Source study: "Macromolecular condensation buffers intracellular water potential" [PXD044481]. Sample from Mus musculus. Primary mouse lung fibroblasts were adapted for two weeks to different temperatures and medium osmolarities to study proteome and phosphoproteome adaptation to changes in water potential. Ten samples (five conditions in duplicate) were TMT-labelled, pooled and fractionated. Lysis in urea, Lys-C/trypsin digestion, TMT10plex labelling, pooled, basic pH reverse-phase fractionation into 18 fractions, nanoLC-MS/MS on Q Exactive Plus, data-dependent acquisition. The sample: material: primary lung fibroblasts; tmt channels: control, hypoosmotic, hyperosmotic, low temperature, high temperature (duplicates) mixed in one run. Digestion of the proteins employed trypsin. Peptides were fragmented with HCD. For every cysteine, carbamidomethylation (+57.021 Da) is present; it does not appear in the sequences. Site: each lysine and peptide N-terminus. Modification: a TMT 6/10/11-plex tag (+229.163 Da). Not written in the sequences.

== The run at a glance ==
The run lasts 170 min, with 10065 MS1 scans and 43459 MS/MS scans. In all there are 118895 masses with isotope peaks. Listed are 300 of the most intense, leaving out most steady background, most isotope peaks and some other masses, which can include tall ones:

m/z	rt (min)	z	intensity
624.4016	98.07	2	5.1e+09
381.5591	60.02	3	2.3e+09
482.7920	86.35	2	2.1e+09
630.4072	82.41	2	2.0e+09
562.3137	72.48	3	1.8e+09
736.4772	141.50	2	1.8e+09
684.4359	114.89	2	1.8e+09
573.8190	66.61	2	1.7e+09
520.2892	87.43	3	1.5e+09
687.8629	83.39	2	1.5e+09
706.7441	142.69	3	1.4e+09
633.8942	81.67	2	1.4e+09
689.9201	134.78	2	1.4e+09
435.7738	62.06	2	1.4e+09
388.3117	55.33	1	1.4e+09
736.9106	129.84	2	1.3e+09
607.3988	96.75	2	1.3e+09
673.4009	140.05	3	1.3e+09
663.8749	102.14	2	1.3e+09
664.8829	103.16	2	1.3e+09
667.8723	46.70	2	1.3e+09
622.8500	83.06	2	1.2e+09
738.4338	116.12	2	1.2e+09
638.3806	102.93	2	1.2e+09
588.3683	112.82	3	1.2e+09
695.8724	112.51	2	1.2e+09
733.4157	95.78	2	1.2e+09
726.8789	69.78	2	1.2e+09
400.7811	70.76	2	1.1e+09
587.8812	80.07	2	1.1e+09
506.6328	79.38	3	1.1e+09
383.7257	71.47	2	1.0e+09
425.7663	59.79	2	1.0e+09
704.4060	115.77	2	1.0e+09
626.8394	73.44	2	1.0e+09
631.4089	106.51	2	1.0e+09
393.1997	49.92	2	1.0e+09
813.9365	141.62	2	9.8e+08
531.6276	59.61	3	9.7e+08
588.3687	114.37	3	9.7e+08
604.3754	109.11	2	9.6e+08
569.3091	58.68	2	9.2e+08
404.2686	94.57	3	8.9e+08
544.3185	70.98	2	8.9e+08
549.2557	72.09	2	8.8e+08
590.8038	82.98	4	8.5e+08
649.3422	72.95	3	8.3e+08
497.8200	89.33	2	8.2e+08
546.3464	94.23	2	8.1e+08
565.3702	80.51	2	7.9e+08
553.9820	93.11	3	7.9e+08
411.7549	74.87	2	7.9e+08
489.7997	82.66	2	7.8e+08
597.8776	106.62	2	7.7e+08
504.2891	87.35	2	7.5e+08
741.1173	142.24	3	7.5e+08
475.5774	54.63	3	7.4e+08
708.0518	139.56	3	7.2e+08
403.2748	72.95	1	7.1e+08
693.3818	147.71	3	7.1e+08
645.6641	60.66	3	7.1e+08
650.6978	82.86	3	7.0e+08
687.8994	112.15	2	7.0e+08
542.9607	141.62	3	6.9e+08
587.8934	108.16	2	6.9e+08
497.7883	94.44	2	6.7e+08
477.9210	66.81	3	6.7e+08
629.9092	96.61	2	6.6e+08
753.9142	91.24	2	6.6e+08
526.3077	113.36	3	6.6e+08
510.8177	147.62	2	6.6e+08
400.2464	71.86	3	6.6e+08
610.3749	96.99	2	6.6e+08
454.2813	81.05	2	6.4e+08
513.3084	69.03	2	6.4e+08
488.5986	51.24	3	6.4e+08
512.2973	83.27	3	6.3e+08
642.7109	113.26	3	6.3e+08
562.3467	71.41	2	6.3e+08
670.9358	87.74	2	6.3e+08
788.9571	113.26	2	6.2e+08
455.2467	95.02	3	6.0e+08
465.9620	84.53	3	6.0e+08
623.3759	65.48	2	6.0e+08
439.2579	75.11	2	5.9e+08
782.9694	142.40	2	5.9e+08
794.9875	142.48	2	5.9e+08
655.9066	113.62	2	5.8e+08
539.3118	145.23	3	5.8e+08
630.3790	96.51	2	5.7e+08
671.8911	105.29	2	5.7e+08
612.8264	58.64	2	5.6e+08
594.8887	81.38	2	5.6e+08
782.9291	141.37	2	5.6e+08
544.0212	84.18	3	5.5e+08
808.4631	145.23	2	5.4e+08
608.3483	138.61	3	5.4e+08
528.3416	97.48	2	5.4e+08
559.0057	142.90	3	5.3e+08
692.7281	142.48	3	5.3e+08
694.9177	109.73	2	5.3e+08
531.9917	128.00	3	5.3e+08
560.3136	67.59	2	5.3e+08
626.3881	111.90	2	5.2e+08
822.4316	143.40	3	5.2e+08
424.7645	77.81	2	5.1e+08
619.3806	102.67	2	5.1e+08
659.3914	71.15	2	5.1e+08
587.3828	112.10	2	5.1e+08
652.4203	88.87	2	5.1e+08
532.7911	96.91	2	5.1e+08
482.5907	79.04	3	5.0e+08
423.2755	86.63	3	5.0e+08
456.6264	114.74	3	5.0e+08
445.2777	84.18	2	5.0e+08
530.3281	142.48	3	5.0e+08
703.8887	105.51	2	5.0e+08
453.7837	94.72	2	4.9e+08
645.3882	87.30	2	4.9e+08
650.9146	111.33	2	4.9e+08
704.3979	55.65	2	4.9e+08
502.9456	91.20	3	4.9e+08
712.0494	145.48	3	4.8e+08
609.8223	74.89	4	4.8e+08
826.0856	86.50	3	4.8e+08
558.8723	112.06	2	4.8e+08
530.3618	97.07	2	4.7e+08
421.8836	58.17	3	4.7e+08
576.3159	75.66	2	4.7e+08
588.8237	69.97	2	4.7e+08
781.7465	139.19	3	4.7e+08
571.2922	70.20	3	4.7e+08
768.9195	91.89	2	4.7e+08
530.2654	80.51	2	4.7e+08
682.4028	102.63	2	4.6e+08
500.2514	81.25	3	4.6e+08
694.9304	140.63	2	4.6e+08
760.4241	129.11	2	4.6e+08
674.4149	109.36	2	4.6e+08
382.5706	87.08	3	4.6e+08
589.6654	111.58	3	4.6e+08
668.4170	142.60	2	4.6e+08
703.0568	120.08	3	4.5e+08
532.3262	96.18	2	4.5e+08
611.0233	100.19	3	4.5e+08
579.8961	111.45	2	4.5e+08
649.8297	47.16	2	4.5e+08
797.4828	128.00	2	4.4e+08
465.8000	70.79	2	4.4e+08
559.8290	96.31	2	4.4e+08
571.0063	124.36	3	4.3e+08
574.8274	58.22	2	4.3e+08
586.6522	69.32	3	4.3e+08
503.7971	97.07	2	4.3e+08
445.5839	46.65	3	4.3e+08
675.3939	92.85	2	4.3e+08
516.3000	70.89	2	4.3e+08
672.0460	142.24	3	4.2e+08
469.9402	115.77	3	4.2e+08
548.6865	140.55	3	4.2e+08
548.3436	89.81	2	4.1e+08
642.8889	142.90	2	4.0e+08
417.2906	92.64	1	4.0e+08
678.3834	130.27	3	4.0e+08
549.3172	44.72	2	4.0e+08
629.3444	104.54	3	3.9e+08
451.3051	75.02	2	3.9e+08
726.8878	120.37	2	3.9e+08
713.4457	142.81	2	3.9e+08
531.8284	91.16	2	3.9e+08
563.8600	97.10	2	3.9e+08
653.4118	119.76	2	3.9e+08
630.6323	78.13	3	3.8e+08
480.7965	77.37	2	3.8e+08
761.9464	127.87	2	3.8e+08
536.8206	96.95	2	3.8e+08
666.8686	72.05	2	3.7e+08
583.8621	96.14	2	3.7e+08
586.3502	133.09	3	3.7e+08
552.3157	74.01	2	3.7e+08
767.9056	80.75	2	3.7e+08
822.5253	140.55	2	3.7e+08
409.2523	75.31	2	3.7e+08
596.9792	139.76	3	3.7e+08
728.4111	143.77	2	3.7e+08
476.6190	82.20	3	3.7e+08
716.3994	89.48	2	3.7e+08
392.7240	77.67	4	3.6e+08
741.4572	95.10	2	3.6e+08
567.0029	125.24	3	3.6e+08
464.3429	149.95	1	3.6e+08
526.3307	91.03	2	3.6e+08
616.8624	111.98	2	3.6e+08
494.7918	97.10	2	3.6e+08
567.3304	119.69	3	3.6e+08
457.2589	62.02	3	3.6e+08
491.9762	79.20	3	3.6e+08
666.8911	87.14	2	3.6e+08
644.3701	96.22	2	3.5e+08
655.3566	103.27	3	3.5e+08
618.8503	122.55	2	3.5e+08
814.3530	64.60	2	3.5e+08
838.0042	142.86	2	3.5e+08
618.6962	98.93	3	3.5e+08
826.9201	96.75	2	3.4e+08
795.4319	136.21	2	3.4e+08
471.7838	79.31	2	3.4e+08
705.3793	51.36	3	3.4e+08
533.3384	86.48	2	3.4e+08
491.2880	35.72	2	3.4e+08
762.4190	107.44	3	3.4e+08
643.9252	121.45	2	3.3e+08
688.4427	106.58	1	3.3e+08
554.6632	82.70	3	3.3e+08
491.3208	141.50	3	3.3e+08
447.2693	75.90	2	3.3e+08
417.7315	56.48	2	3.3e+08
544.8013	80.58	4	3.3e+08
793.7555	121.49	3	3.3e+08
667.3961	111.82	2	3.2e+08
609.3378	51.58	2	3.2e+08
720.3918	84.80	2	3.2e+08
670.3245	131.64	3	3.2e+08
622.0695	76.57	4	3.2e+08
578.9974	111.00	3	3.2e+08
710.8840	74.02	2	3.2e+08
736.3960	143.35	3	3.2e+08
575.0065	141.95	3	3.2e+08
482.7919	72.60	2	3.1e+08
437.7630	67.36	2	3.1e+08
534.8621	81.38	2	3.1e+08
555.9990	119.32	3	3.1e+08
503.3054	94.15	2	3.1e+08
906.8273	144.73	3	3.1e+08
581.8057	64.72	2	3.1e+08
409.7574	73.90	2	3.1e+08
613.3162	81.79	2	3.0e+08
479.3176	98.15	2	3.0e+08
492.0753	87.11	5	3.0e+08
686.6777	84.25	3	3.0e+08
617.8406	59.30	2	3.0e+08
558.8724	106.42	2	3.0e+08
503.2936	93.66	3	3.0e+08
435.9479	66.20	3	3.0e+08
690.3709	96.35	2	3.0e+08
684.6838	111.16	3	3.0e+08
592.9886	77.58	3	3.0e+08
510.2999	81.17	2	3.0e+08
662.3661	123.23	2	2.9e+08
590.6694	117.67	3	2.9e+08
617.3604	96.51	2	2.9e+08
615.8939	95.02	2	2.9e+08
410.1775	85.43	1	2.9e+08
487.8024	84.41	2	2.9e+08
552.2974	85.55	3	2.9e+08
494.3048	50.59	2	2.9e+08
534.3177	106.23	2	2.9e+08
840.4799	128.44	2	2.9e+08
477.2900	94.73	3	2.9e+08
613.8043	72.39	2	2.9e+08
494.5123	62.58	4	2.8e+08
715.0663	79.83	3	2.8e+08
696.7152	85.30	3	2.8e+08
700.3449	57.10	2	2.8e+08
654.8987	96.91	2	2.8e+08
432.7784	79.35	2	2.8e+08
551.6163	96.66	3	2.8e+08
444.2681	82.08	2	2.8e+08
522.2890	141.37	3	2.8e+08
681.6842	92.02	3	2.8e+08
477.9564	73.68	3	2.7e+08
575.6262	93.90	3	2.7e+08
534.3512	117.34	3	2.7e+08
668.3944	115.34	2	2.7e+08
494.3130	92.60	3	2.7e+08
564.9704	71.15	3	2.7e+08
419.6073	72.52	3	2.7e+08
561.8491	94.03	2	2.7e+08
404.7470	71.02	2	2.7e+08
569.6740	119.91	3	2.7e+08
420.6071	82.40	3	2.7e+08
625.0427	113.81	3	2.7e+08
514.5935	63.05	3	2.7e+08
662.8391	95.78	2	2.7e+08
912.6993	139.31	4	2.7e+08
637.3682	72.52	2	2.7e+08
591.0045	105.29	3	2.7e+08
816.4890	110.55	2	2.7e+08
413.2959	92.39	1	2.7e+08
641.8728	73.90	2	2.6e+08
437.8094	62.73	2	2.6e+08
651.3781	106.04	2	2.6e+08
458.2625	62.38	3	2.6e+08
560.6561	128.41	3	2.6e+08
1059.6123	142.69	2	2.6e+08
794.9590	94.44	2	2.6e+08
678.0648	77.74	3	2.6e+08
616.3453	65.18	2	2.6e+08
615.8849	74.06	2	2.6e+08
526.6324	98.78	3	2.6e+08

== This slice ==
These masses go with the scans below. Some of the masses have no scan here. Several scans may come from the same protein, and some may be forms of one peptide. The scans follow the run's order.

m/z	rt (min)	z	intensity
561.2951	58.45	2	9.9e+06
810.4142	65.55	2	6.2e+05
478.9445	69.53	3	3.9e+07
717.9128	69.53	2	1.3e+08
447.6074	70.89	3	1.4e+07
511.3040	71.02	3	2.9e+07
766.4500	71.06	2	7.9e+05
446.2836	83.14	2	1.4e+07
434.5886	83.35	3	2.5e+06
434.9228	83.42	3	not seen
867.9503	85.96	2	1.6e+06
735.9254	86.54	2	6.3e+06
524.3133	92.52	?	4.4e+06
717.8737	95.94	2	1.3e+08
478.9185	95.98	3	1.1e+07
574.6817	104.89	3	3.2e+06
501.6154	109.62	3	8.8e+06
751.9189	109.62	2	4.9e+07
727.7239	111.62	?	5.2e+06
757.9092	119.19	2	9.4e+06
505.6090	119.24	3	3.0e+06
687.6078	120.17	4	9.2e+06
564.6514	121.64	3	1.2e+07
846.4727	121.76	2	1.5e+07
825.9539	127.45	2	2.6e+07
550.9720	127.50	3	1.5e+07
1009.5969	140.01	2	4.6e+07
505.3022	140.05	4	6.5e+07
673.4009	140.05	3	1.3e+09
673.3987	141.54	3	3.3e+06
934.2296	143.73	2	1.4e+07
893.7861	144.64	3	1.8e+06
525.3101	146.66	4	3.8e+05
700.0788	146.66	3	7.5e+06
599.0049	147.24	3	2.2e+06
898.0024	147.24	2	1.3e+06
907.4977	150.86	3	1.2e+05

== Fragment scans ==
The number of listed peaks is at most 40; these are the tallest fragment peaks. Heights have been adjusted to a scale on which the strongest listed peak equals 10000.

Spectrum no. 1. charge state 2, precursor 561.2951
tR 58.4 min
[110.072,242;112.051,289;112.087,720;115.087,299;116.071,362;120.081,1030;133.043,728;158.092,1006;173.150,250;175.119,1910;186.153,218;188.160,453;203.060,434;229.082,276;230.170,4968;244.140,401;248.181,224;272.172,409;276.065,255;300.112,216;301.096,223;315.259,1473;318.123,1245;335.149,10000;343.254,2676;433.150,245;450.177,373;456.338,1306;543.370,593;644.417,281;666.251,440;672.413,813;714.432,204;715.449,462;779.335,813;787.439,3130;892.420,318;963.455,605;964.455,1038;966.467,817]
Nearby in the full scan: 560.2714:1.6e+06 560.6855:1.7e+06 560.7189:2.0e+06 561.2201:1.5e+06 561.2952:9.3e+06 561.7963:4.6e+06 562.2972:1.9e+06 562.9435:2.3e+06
Peptide matches:
1. IISEDCR, 99%
Fragment matches: 335.149: y2, 230.170: tag ion, 787.439: b5, 343.254: b1, 175.119: y1, 315.259: a1, 456.338: b2, 318.123: y2-NH3, 158.092: y1-NH3, 672.413: b4, 779.335: y6, 133.043: imm(C(cam)), 112.087: imm(R-NH3), 543.370: b3, 666.251: y5, 450.177: y3, 644.417: a4, 276.065: int DC, 433.150: y3-NH3

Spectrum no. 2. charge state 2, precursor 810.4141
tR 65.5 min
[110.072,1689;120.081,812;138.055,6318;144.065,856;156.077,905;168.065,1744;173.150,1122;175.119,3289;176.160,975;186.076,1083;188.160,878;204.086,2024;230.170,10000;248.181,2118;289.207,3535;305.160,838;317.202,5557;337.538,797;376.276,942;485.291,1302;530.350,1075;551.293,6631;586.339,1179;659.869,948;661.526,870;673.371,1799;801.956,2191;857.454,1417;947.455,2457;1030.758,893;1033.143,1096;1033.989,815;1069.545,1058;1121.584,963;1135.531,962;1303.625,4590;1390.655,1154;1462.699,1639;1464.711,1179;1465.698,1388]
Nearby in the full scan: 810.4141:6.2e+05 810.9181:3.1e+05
Peptide matches:
1. SPATSPSPDSAAFR, 99%
Fragment matches: 230.170: tag ion, 551.293: y5, 317.202: b1, 1303.625: y13, 289.207: a1, 175.119: y1, 947.455: y9, 673.371: b5, 857.454: b7, 485.291: b3, 586.339: b4, 1069.545: b9, 1135.531: y11, 305.160: y2-NH3, 120.081: imm(F)

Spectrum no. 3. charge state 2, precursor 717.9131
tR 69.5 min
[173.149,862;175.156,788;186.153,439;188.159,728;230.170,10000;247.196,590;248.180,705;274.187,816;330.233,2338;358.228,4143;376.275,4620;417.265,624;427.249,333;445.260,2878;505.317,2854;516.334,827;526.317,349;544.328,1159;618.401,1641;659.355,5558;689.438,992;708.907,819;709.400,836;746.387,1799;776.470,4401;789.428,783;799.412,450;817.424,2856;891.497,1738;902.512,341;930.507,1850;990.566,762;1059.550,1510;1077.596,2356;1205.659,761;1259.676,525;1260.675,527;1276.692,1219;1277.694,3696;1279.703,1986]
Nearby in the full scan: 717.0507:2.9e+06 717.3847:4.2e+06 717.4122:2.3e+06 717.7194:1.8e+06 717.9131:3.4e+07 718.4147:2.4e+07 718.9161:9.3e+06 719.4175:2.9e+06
Peptide matches:
1. QSVDSAIEK, 99%
Fragment matches: 230.170: tag ion, 659.355: b4, 376.275: y1, 776.470: y5, 358.228: b1, 445.260: b2, 817.424: b6, 505.317: y2, 1077.596: y8, 330.233: a1, 930.507: b7, 746.387: b5, 891.497: y6, 618.401: y3, 1059.550: b8, 544.328: b3, 689.438: y4, 709.400: precursor-NH3++, 516.334: a3, 708.907: precursor-H2O++, 789.428: a6, 990.566: y7, 417.265: a2, 799.412: b6-H2O, 526.317: b3-H2O, 902.512: a7, 427.249: b2-H2O

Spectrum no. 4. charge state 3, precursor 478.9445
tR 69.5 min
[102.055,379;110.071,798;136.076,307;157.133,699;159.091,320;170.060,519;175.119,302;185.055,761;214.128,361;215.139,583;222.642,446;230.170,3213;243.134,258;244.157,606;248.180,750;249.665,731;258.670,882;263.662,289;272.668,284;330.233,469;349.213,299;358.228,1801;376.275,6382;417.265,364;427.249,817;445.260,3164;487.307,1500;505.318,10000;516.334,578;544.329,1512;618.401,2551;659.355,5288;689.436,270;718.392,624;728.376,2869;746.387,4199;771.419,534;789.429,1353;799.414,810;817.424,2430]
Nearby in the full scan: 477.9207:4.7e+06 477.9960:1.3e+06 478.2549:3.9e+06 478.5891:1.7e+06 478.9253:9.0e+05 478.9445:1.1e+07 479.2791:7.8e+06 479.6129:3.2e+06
Same neutral mass as scan 3, in a different charge state and at about the same time. Shared peaks include that scan's b3, b4, b5, b6, y1, y2, y3 and y4.
Peptide matches:
1. QSVDSAIEK, 99%
Fragment matches: 505.318: y2, 376.275: y1, 659.355: b4, 746.387: b5, 230.170: tag ion, 445.260: b2, 728.376: b5-H2O, 618.401: y3, 817.424: b6, 358.228: b1, 544.329: b3, 487.307: y2-H2O, 789.429: a6, 427.249: b2-H2O, 799.414: b6-H2O, 718.392: a5, 244.157: y2-H2O++, 215.139: int IE-CO, 516.334: a3, 330.233: a1, 102.055: imm(E), 417.265: a2, 689.436: y4, 243.134: int IE

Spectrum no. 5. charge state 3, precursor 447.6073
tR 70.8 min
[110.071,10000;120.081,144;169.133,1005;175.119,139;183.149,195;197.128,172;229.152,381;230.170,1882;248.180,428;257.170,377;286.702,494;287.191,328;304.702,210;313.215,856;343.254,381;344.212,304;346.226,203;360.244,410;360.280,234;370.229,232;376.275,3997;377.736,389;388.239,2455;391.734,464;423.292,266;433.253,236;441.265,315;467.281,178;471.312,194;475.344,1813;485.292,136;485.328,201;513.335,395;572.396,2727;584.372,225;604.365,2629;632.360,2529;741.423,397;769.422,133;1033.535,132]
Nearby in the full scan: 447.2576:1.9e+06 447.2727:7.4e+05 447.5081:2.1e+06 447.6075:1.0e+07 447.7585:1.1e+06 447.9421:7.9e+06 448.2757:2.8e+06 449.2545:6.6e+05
Peptide matches:
1. GTPFHPVK, 99%
Fragment matches: 110.071: imm(H), 376.275: y1, 572.396: y3, 604.365: a4, 632.360: b4, 388.239: b2, 230.170: tag ion, 475.344: y2, 169.133: int PV-CO, 286.702: y3++, 360.244: a2, 741.423: a5, 287.191: b1, 370.229: b2-H2O, 467.281: b3-H2O, 197.128: int PV, 120.081: imm(F), 485.292: b3, 769.422: b5

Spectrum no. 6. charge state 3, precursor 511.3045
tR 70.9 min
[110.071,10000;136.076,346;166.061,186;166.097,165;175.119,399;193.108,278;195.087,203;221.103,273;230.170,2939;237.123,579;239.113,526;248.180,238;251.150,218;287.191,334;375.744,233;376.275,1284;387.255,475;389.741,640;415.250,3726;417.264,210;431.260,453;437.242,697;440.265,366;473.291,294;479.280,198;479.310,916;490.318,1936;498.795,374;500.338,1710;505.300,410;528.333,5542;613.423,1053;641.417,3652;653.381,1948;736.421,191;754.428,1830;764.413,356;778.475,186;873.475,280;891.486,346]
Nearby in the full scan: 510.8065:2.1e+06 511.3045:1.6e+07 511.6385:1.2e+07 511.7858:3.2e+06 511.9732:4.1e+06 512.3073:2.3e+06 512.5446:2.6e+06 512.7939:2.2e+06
Peptide matches:
1. GQLIHTYNK, 99%
Fragment matches: 110.071: imm(H), 528.333: b3, 415.250: b2, 641.417: b4, 230.170: tag ion, 653.381: y3, 490.318: y2, 754.428: y4, 500.338: a3, 376.275: y1, 613.423: a4, 437.242: y5-H2O++, 389.741: b5++, 239.113: int HT, 387.255: a2, 431.260: b6-H2O++, 505.300: precursor-H2O+++, 440.265: b6++, 891.486: y5, 136.076: imm(Y), 287.191: b1, 473.291: y2-NH3, 873.475: y5-H2O, 221.103: int HT-H2O, 251.150: int IH, 736.421: y4-H2O, 778.475: b5

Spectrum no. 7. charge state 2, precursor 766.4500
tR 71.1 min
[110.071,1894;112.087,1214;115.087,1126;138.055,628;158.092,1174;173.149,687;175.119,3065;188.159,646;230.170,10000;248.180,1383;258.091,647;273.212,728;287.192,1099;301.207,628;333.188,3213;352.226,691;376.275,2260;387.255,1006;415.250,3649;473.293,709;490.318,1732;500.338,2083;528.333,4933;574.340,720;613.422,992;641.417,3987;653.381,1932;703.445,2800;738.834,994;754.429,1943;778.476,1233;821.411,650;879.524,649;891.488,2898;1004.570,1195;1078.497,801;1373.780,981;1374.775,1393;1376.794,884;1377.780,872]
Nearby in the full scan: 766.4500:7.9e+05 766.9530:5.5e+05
Same neutral mass as scan 6, at another charge and at about the same time. The peaks in common include that scan's b3, b4, b5, y1, y2, y3, y4 and y5.
Peptide matches:
1. GQLIHTYNK, 99%
Fragment matches: 230.170: tag ion, 528.333: b3, 641.417: b4, 415.250: b2, 891.488: y5, 376.275: y1, 500.338: a3, 754.429: y4, 653.381: y3, 110.071: imm(H), 490.318: y2, 778.476: b5, 1004.570: y6, 287.192: b1, 387.255: a2, 613.422: a4, 473.293: y2-NH3, 879.524: b6

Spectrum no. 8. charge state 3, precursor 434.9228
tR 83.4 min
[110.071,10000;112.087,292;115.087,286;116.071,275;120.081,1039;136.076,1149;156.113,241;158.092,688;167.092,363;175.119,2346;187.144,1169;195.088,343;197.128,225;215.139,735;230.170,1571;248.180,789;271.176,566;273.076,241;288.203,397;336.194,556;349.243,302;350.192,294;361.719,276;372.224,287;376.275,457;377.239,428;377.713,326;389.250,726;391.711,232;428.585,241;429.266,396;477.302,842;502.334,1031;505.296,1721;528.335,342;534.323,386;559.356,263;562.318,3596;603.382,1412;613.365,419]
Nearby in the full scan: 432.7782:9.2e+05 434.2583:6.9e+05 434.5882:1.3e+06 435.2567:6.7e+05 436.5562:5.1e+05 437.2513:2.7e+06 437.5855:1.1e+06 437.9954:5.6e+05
Peptide matches:
1. FGAGHTLTLR selected as M+1, 99%
Fragment matches: 110.071: imm(H), 562.318: b4, 175.119: y1, 505.296: b3, 230.170: tag ion, 603.382: y5, 187.144: int TL-CO, 120.081: imm(F), 502.334: y4, 477.302: a3, 215.139: int TL, 389.250: y3, 158.092: y1-NH3, 271.176: y2-NH3, 377.239: b1, 288.203: y2, 534.323: a4, 167.092: int GH-CO, 195.088: int GH, 349.243: a1, 350.192: b5++, 112.087: imm(R-NH3), 372.224: y3-NH3, 361.719: y6-H2O++, 428.585: precursor-H2O+++, 391.711: b6-H2O++, 197.128: int TL-H2O

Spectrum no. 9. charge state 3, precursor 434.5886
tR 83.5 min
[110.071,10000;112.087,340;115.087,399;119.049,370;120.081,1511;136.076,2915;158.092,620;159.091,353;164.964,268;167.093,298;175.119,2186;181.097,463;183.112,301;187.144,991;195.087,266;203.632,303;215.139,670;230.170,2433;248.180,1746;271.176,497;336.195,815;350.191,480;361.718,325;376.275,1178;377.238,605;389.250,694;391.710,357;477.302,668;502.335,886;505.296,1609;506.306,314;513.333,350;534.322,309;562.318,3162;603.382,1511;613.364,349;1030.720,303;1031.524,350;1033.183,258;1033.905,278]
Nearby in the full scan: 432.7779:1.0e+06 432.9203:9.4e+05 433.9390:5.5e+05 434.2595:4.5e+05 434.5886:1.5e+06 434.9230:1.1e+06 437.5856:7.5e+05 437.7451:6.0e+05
Peptide matches:
1. FGAGHTLTLR, 99%
Fragment matches: 110.071: imm(H), 562.318: b4, 230.170: tag ion, 175.119: y1, 505.296: b3, 120.081: imm(F), 603.382: y5, 187.144: int TL-CO, 502.335: y4, 389.250: y3, 215.139: int TL, 477.302: a3, 158.092: y1-NH3, 377.238: b1, 271.176: y2-NH3, 350.191: b5++, 391.710: b6-H2O++, 112.087: imm(R-NH3), 361.718: y6-H2O++, 534.322: a4, 167.093: int GH-CO, 195.087: int GH

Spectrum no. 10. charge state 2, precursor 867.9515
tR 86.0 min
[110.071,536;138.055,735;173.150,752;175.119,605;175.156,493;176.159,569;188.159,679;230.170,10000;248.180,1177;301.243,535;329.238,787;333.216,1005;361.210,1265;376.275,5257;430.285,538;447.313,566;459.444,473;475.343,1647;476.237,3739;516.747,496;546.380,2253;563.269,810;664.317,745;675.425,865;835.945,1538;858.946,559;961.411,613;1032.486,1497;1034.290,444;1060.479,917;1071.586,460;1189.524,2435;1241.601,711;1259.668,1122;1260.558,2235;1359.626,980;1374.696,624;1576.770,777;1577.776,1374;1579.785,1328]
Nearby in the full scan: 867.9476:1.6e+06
Peptide matches:
1. MDSTAN[Ammonia-loss]EVEAVK, 70%
2. something else, 30%
Fragment matches: 230.170: tag ion, 376.275: y1, 476.237: b2, 1189.524: b9, 546.380: y3, 1260.558: b10, 475.343: y2, 1032.486: a8, 361.210: b1, 1259.668: y10, 333.216: a1, 1359.626: b11, 1060.479: b8, 675.425: y4, 563.269: b3, 664.317: b4, 1374.696: y11, 961.411: b7, 858.946: precursor-H2O++, 1071.586: y8

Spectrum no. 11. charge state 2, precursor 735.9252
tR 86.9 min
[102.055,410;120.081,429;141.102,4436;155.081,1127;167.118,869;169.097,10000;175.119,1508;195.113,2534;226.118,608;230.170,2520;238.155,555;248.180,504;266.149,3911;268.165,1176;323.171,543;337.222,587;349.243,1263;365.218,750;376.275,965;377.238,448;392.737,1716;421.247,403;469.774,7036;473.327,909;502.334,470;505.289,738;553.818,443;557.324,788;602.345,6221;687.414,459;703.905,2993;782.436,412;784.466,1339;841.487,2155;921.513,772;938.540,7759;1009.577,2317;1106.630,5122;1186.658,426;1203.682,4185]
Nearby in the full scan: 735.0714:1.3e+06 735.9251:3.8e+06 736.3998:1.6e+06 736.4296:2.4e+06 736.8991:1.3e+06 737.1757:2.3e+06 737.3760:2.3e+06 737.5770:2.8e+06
Peptide matches:
1. MRLGPPTRSAR, 20%
2. FLGLEM[Oxidation]TGK selected as M+1, 10%
3. something else, 70%
Fragment matches, taking the likeliest candidate: 230.170: tag ion, 392.737: b5++, 175.119: y1, 784.466: b5, 687.414: b4

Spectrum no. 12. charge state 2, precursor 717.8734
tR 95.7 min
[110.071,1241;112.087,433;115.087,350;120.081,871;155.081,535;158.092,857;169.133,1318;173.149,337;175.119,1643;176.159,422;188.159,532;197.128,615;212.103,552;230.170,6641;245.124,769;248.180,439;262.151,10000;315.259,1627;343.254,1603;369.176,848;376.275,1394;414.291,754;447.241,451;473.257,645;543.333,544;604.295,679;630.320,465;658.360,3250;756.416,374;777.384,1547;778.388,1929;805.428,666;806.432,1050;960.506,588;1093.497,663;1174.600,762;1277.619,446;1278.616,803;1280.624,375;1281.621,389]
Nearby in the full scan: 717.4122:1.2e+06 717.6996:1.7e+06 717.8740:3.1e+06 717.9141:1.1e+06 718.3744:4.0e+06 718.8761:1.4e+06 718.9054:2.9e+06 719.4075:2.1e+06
Peptide matches:
1. IAEDFPGVDSR, 99%
Fragment matches: 262.151: y2, 230.170: tag ion, 658.360: b4, 175.119: y1, 315.259: a1, 343.254: b1, 777.384: y7, 120.081: imm(F), 158.092: y1-NH3, 369.176: int PGVD, 245.124: y2-NH3, 414.291: b2, 805.428: b5, 543.333: b3, 155.081: int PG, 630.320: y6, 112.087: imm(R-NH3)

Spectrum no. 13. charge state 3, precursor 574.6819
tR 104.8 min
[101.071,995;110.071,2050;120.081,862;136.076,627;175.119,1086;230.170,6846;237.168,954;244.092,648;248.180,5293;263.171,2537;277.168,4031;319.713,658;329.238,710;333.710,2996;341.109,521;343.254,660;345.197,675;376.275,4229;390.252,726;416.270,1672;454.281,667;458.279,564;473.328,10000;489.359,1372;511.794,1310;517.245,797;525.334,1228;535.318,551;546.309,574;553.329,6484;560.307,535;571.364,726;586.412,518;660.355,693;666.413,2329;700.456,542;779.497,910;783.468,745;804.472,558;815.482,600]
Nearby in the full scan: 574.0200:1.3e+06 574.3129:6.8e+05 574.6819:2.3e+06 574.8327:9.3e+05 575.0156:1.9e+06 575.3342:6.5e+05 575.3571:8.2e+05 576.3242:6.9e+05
Peptide matches:
1. VSHLLQDNLPK, 99%
Fragment matches: 473.328: y2, 230.170: tag ion, 553.329: b3, 376.275: y1, 277.168: b3++, 333.710: b4++, 666.413: b4, 110.071: imm(H), 416.270: b2, 511.794: b7++, 525.334: a3, 101.071: imm(Q), 237.168: y2++, 779.497: b5, 390.252: b5++, 329.238: b1, 454.281: b6++, 244.092: int QD, 815.482: y5, 535.318: b3-H2O, 700.456: y4, 560.307: b8-NH3++, 586.412: y3

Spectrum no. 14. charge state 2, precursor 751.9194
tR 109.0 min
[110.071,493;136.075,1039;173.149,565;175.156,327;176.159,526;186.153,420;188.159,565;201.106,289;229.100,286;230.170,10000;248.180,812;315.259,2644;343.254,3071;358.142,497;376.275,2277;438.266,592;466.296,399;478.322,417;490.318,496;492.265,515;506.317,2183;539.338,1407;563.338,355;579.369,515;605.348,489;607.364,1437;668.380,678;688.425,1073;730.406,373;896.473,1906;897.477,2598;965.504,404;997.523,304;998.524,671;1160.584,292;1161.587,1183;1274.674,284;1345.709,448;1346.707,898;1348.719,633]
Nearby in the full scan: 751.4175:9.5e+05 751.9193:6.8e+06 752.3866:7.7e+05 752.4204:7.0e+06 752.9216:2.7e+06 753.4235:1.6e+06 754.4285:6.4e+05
Peptide matches:
1. IYTPMEYK, 99%
Fragment matches: 230.170: tag ion, 343.254: b1, 315.259: a1, 376.275: y1, 506.317: b2, 896.473: y5, 607.364: b3, 539.338: y2, 136.075: imm(Y), 668.380: y3, 579.369: a3, 358.142: int PME, 478.322: a2, 997.523: y6, 1160.584: y7, 201.106: int PM-CO, 229.100: int PM

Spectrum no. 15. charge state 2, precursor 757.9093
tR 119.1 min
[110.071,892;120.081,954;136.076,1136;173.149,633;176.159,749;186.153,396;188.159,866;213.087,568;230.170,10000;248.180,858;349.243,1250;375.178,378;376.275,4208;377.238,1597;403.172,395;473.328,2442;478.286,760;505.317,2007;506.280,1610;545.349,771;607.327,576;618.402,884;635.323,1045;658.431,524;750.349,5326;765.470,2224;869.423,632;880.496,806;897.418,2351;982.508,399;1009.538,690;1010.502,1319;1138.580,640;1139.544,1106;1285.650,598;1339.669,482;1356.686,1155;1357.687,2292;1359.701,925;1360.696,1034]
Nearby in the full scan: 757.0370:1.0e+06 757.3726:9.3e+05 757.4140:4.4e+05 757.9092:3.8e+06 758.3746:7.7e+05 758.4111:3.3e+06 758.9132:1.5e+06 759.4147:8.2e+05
Peptide matches:
1. FEEDFIEK, 99%
Fragment matches: 230.170: tag ion, 750.349: b4, 376.275: y1, 897.418: b5, 765.470: y4, 505.317: y2, 506.280: b2, 377.238: b1, 1010.502: b6, 349.243: a1, 1139.544: b7, 635.323: b3, 120.081: imm(F), 618.402: y3, 880.496: y5, 478.286: a2, 1009.538: y6, 1138.580: y7, 869.423: a5, 607.327: a3, 982.508: a6

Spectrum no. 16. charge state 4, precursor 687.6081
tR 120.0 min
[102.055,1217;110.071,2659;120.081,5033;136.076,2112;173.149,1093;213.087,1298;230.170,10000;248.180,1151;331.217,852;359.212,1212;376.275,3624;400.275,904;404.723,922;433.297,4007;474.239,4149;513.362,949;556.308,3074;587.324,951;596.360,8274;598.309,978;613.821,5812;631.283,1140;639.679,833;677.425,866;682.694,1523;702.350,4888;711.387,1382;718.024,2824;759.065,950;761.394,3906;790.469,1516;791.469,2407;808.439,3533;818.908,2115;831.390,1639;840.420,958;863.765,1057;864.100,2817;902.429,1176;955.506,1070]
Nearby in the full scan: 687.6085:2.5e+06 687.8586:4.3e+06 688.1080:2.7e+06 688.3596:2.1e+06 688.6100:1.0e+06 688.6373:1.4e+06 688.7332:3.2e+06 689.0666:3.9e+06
Peptide matches:
1. EDLDEAFKDDRFPDYGK, 99%
Fragment matches: 230.170: tag ion, 596.360: y3, 613.821: y8++, 120.081: imm(F), 702.350: b4, 474.239: b2, 433.297: y2, 761.394: b9++, 376.275: y1, 808.439: y5, 556.308: y7++, 718.024: b14+++, 818.908: b10++, 136.076: imm(Y), 831.390: b5, 682.694: y13+++, 711.387: y4, 213.087: int PD, 102.055: imm(E), 359.212: b1, 902.429: b6, 955.506: y6, 598.309: b11+++, 587.324: b3, 404.723: y5++, 331.217: a1, 639.679: y12+++

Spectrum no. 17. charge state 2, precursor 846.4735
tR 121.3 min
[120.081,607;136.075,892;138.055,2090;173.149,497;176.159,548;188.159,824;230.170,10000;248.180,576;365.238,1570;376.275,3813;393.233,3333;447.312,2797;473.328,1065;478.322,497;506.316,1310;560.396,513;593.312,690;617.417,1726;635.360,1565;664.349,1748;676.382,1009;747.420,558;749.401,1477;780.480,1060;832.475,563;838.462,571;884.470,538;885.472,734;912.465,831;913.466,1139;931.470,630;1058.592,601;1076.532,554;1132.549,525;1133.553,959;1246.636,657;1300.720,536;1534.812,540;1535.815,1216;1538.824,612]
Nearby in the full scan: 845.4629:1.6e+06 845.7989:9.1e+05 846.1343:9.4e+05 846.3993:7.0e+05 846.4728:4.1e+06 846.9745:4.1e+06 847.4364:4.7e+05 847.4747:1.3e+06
Peptide matches:
1. YLENYYGLAK, 99%
Fragment matches: 230.170: tag ion, 376.275: y1, 393.233: b1, 447.312: y2, 617.417: y4, 365.238: a1, 635.360: b3, 749.401: b4, 506.316: b2, 780.480: y5, 136.075: imm(Y), 912.465: b5, 884.470: a5, 1132.549: b7, 560.396: y3, 478.322: a2

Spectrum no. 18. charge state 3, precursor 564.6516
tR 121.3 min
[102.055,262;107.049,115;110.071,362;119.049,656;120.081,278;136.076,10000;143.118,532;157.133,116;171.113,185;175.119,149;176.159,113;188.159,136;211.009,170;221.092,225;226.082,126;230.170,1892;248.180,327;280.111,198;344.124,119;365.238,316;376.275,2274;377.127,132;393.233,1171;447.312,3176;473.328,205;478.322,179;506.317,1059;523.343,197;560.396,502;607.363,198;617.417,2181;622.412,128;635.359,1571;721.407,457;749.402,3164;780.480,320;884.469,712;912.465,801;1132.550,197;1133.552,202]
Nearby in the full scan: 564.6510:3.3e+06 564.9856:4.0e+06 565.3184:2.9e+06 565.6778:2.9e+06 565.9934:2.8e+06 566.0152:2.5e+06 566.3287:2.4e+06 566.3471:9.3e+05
The same neutral mass as scan 17, in a different charge state and at about the same time. Shared peaks include scan 17's b4, b5, b7, y1, y2, y3, y4 and y5.
Peptide matches:
1. YLENYYGLAK, 99%
Fragment matches: 136.076: imm(Y), 447.312: y2, 749.402: b4, 376.275: y1, 617.417: y4, 230.170: tag ion, 635.359: b3, 393.233: b1, 506.317: b2, 912.465: b5, 884.469: a5, 143.118: int GL-CO, 560.396: y3, 721.407: a4, 780.480: y5, 365.238: a1, 102.055: imm(E), 221.092: int YG, 1133.552: b7 iso1, 607.363: a3, 1132.550: b7, 171.113: int GL, 478.322: a2

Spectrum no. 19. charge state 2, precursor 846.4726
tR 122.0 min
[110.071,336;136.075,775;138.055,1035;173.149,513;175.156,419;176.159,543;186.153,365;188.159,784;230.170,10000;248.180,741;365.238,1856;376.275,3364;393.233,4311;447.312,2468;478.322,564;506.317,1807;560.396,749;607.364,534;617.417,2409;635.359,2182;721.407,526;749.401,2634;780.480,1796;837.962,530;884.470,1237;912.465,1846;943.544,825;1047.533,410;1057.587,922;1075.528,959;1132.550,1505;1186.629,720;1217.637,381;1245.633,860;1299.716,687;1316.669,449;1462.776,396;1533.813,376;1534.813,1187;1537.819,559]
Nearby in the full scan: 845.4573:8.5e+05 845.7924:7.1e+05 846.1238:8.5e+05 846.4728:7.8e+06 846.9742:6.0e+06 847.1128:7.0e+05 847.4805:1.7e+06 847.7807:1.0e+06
Same precursor as scan 17. The peaks in common include scan 17's b4, b5, b7, y1, y2, y3, y4 and y5.
Peptide matches:
1. YLENYYGLAK, 99%
Fragment matches: 230.170: tag ion, 393.233: b1, 376.275: y1, 749.401: b4, 447.312: y2, 617.417: y4, 635.359: b3, 365.238: a1, 912.465: b5, 506.317: b2, 780.480: y5, 1132.550: b7, 884.470: a5, 1075.528: b6, 1057.587: y7, 1245.633: b8, 943.544: y6, 136.075: imm(Y), 560.396: y3, 1186.629: y8, 1299.716: y9, 478.322: a2, 607.364: a3, 837.962: precursor-NH3++, 721.407: a4, 1316.669: b9, 1047.533: a6, 1217.637: a8

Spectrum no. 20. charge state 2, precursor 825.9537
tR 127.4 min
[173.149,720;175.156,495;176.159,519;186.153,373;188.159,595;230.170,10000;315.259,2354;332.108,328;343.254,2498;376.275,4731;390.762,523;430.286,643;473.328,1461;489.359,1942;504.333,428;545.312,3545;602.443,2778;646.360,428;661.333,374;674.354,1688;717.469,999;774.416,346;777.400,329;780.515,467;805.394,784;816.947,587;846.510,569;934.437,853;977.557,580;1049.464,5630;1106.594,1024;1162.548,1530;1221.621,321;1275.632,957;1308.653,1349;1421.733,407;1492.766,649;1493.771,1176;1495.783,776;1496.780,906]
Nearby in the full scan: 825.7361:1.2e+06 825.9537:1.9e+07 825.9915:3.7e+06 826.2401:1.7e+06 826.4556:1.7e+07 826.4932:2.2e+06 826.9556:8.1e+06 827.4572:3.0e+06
Peptide matches:
1. ISDEMEDIIK, 99%
Fragment matches: 230.170: tag ion, 1049.464: b7, 376.275: y1, 545.312: b3, 602.443: y3, 343.254: b1, 315.259: a1, 489.359: y2, 674.354: b4, 1162.548: b8, 1308.653: y9, 1106.594: y7, 717.469: y4, 1275.632: b9, 934.437: b6, 805.394: b5, 430.286: b2, 816.947: precursor-H2O++, 977.557: y6, 846.510: y5, 646.360: a4, 777.400: a5, 332.108: int SDE, 1221.621: y8

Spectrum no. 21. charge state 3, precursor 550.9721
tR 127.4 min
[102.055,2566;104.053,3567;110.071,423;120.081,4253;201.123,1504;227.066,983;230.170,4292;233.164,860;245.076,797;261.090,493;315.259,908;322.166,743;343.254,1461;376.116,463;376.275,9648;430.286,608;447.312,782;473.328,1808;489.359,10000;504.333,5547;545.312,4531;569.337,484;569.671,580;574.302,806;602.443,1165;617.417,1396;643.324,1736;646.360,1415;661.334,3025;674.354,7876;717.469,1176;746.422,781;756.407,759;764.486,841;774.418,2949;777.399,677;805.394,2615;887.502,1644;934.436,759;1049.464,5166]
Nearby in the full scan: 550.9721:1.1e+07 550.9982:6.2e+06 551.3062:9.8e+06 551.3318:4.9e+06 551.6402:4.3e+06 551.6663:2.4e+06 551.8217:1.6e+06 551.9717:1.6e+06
The same neutral mass as scan 20, in a different charge state and at about the same time. Shared peaks include that scan's b4, b5, b6, b7, y1, y2, y3 and y4.
Peptide matches:
1. ISDEMEDIIK, 99%
Fragment matches: 489.359: y2, 376.275: y1, 674.354: b4, 1049.464: b7, 545.312: b3, 230.170: tag ion, 104.053: imm(M), 805.394: b5, 102.055: imm(E), 343.254: b1, 646.360: a4, 717.469: y4, 602.443: y3, 227.066: int DE-H2O, 315.259: a1, 245.076: int DE, 934.436: b6, 777.399: a5, 430.286: b2, 261.090: int EM, 376.116: int DEM

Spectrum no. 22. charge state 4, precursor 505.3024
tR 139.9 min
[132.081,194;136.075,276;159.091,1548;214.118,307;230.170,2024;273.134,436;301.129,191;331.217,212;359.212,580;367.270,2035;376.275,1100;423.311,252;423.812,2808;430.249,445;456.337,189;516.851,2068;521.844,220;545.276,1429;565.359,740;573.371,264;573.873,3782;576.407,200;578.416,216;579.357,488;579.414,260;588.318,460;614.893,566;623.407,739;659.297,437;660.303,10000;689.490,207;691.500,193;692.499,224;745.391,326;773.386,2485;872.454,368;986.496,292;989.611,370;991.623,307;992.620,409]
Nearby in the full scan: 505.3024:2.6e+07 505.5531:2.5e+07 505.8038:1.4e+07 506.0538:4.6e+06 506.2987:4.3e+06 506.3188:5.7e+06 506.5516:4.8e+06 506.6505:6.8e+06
Peptide matches:
1. EADDIVNWLKK, 99%
Fragment matches: 660.303: b4, 573.873: y5++, 423.812: y3++, 773.386: b5, 516.851: y4++, 367.270: y2++, 230.170: tag ion, 159.091: imm(W), 545.276: b3, 376.275: y1, 565.359: y5-NH3++, 623.407: y6++, 359.212: b1, 614.893: y6-NH3++, 430.249: b2, 273.134: int NW-CO, 872.454: b6, 745.391: a5, 214.118: int VN, 986.496: b7, 331.217: a1, 301.129: int NW

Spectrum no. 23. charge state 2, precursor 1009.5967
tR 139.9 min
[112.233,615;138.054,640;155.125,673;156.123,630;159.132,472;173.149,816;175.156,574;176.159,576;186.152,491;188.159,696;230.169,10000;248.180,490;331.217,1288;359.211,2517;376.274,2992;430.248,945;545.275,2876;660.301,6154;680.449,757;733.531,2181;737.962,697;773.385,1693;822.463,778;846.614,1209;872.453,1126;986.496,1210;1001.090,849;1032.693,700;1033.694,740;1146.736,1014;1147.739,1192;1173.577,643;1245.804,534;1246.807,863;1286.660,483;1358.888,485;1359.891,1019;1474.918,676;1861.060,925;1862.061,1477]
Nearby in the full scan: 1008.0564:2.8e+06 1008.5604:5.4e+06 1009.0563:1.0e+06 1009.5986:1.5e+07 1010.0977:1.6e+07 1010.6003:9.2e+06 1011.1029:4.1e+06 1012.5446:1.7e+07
Same neutral mass as scan 22, in a different charge state and at about the same time. The peaks in common include scan 22's b1, b2, b3, b4, b5, b6, b7 and y1.
Peptide matches:
1. EADDIVNWLKK, 99%
Fragment matches: 230.169: tag ion, 660.301: b4, 376.274: y1, 545.275: b3, 359.211: b1, 733.531: y2, 773.385: b5, 331.217: a1, 986.496: b7, 846.614: y3, 1147.739: y5 iso1, 872.453: b6, 1146.736: y5, 430.248: b2, 1001.090: precursor-NH3++, 1033.694: y4 iso1, 1032.693: y4, 1245.804: y6, 1358.888: y7

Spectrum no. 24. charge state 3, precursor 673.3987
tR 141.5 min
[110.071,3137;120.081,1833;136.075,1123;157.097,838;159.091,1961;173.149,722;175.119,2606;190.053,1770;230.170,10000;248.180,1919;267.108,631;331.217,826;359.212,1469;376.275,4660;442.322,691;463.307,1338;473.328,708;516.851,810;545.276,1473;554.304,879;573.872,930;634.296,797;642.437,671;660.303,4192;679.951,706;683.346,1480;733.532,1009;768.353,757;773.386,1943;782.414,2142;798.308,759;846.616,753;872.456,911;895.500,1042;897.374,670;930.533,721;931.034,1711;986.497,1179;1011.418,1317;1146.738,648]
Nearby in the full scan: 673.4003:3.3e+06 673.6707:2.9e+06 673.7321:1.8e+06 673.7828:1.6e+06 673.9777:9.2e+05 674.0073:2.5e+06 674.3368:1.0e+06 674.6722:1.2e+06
Same neutral mass as scan 23, at another charge, but 2 min later. Shared peaks include that scan's b4, b5, b6, b7, y1, y2, y3 and y5.
Peptide matches:
1. EADDIVNWLKK, 99%
Fragment matches: 230.170: tag ion, 376.275: y1, 660.303: b4, 159.091: imm(W), 773.386: b5, 545.276: b3, 359.212: b1, 986.497: b7, 733.532: y2, 573.872: y5++, 872.456: b6, 331.217: a1, 516.851: y4++, 846.616: y3, 679.951: y7++, 1146.738: y5

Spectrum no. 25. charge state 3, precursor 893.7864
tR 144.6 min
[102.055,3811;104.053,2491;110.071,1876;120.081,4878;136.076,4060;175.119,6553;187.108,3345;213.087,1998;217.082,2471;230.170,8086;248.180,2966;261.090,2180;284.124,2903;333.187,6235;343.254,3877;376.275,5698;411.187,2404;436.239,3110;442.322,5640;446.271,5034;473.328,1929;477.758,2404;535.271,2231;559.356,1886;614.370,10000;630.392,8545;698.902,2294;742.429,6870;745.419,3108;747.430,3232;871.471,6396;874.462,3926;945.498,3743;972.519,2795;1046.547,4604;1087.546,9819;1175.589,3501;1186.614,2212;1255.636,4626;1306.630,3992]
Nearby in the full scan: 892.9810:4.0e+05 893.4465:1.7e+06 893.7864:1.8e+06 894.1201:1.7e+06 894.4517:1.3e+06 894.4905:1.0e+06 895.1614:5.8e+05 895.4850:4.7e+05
Peptide matches:
1. LVGDQETDVSVMETAEDAILGTR selected as M+1, 99%
Fragment matches: 614.370: b4, 1087.546: b8, 630.392: y6, 230.170: tag ion, 742.429: b5, 175.119: y1, 871.471: b6, 333.187: y3, 442.322: b2, 446.271: y4, 1255.636: b10-H2O, 1046.547: y10, 1306.630: y12, 874.462: y8, 343.254: b1, 102.055: imm(E), 945.498: y9, 1175.589: y11, 187.108: int VS, 745.419: y7, 972.519: b7, 104.053: imm(M), 217.082: int TD, 1186.614: b9, 261.090: int ME, 559.356: y5

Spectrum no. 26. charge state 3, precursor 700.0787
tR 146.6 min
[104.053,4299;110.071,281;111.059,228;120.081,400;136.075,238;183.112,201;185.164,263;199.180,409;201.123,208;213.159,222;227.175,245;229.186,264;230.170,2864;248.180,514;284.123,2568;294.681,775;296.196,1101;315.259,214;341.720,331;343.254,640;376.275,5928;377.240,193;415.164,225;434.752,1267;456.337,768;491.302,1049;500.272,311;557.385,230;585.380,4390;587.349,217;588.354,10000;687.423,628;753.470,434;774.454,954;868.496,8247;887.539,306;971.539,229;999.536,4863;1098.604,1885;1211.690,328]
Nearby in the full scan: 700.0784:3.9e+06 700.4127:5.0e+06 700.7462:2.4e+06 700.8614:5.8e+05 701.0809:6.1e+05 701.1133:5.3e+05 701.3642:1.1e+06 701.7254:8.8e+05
Peptide matches:
1. LLEPADMVLLSVPDK, 99%
Fragment matches: 588.354: y3, 868.496: b6, 376.275: y1, 999.536: b7, 585.380: b3, 104.053: imm(M), 230.170: tag ion, 284.123: int PAD, 1098.604: b8, 491.302: y2, 774.454: y5, 294.681: y3++, 456.337: b2, 343.254: b1, 687.423: y4, 753.470: b5, 199.180: int LL-CO, 1211.690: b9, 887.539: y6, 185.164: int VL-CO, 227.175: int LL, 557.385: a3, 971.539: a7, 415.164: int PADM, 213.159: int VL, 315.259: a1, 201.123: int LS, 183.112: int LS-H2O

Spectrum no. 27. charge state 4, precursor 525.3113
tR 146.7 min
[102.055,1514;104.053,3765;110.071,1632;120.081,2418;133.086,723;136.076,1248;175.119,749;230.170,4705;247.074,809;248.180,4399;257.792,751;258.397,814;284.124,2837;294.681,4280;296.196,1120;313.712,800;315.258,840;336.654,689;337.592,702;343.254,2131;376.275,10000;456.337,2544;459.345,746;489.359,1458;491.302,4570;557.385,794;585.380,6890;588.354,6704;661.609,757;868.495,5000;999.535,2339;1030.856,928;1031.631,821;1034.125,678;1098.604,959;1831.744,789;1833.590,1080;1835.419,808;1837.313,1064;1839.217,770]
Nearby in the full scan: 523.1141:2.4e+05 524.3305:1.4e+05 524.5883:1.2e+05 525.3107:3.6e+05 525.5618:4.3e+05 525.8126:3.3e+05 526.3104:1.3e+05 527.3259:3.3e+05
Same neutral mass as scan 26, in a different charge state and at about the same time. Shared peaks include scan 26's b3, b6, b7, b8, y1, y2, y3 and y3++.
Peptide matches:
1. LLEPADMVLLSVPDK, 99%
Fragment matches: 376.275: y1, 585.380: b3, 588.354: y3, 868.495: b6, 230.170: tag ion, 491.302: y2, 294.681: y3++, 104.053: imm(M), 284.124: int PAD, 456.337: b2, 999.535: b7, 343.254: b1, 102.055: imm(E), 1098.604: b8, 315.258: a1, 247.074: int DM, 557.385: a3

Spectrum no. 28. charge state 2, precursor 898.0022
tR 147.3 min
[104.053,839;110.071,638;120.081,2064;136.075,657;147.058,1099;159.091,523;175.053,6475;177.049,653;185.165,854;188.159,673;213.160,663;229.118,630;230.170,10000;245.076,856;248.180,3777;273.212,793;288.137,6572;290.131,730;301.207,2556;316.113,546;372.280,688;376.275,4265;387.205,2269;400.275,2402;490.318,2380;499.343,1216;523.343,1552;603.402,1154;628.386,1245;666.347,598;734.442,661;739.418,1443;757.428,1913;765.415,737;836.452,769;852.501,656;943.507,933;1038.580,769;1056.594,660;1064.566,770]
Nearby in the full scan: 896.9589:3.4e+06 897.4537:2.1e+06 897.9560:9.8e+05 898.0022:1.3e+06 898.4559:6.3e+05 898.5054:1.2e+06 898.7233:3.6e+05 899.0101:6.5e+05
Peptide matches:
1. AVVEEWLSEFK, 99%
Fragment matches: 230.170: tag ion, 376.275: y1, 301.207: b1, 400.275: b2, 387.205: int WLS, 120.081: imm(F), 757.428: b5, 523.343: y2, 739.418: y4, 628.386: b4, 499.343: b3, 943.507: b6, 273.212: a1, 1038.580: y6, 372.280: a2, 1056.594: b7, 852.501: y5, 159.091: imm(W)

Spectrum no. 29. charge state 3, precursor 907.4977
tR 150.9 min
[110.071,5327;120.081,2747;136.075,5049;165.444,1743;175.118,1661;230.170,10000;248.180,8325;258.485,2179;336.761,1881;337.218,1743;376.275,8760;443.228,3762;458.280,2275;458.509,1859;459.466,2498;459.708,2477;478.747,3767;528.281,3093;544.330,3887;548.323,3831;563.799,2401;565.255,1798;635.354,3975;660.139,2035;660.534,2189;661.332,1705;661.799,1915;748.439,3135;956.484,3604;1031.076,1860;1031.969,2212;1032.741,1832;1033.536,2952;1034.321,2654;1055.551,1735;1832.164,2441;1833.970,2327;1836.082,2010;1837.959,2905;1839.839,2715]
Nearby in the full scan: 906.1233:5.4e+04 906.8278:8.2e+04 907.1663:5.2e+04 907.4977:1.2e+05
Peptide matches: no reliable match

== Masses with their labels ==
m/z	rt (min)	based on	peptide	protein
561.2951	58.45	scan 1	IISEDCR	Nt5c3b
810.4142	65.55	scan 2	SPATSPSPDSAAFR	Tns1
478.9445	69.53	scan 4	QSVDSAIEK	Mmp3 (or a close relative)
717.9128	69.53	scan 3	QSVDSAIEK	Mmp3 (or a close relative)
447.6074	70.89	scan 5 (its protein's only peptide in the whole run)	GTPFHPVK	Trmt2a (rests on one peptide)
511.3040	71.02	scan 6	GQLIHTYNK	Nt5c3b
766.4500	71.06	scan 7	GQLIHTYNK	Nt5c3b
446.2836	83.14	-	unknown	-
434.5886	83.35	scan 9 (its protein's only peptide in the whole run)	FGAGHTLTLR	Abca7 (rests on one peptide)
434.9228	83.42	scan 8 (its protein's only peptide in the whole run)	FGAGHTLTLR selected as M+1	Abca7 (rests on one peptide)
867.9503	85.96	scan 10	MDSTAN[Ammonia-loss]EVEAVK (uncertain)	P4hb, if the peptide is right
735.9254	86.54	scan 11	MRLGPPTRSAR (only a guess)	-
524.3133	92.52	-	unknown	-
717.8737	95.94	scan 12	IAEDFPGVDSR	Mmp3
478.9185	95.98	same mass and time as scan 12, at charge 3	IAEDFPGVDSR	Mmp3
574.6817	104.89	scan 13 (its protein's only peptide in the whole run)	VSHLLQDNLPK	Alas1 (rests on one peptide)
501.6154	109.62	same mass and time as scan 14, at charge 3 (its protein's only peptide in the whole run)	IYTPMEYK	Idh3b (rests on one peptide)
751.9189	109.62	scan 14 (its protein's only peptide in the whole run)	IYTPMEYK	Idh3b (rests on one peptide)
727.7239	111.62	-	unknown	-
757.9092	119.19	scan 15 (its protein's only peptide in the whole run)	FEEDFIEK	Snx33 (rests on one peptide)
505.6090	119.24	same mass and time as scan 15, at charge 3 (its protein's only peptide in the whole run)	FEEDFIEK	Snx33 (rests on one peptide)
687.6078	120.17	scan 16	EDLDEAFKDDRFPDYGK	Tns1
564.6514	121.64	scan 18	YLENYYGLAK	Mmp3
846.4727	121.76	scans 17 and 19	YLENYYGLAK	Mmp3
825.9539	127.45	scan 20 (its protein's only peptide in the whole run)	ISDEMEDIIK	Ggct (rests on one peptide)
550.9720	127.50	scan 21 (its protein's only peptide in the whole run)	ISDEMEDIIK	Ggct (rests on one peptide)
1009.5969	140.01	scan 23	EADDIVNWLKK	P4hb
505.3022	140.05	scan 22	EADDIVNWLKK	P4hb
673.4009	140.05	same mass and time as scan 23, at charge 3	EADDIVNWLKK	P4hb
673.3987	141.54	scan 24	EADDIVNWLKK	P4hb
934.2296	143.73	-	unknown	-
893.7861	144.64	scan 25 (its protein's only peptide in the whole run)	LVGDQETDVSVMETAEDAILGTR selected as M+1	Ehbp1l1 (rests on one peptide)
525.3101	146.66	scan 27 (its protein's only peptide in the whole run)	LLEPADMVLLSVPDK	Ehbp1l1 (rests on one peptide)
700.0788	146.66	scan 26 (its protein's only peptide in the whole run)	LLEPADMVLLSVPDK	Ehbp1l1 (rests on one peptide)
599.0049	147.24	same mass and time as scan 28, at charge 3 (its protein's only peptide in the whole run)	AVVEEWLSEFK	Hycc2 (rests on one peptide)
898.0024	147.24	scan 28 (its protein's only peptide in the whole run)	AVVEEWLSEFK	Hycc2 (rests on one peptide)
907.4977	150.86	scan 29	unknown	-

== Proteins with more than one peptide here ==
- Scans 1, 6 and 7: 2 peptides of 7-methylguanosine phosphate-specific 5'-nucleotidase (Nt5c3b, Q3UFY7). These scans cover residues 68-74 and 197-205 of its 300 residues.
- Scans 2 and 16: 2 peptides of Tensin-1 (Tns1, E9Q0S6). These scans cover residues 454-470 and 1519-1532 of its 1888 residues.
- Scans 3, 4, 12, 17, 18 and 19: 3 peptides of Stromelysin-1 (Mmp3, P28862). These scans cover residues 37-46, 128-136 and 426-436 of its 477 residues. 1 of the peptides could also come from a close relative.
- Scans 25, 26 and 27: 2 peptides of EH domain-binding protein 1-like protein 1 (Ehbp1l1, Q99MS7). These scans cover residues 769-791 and 1287-1301 of its 1716 residues.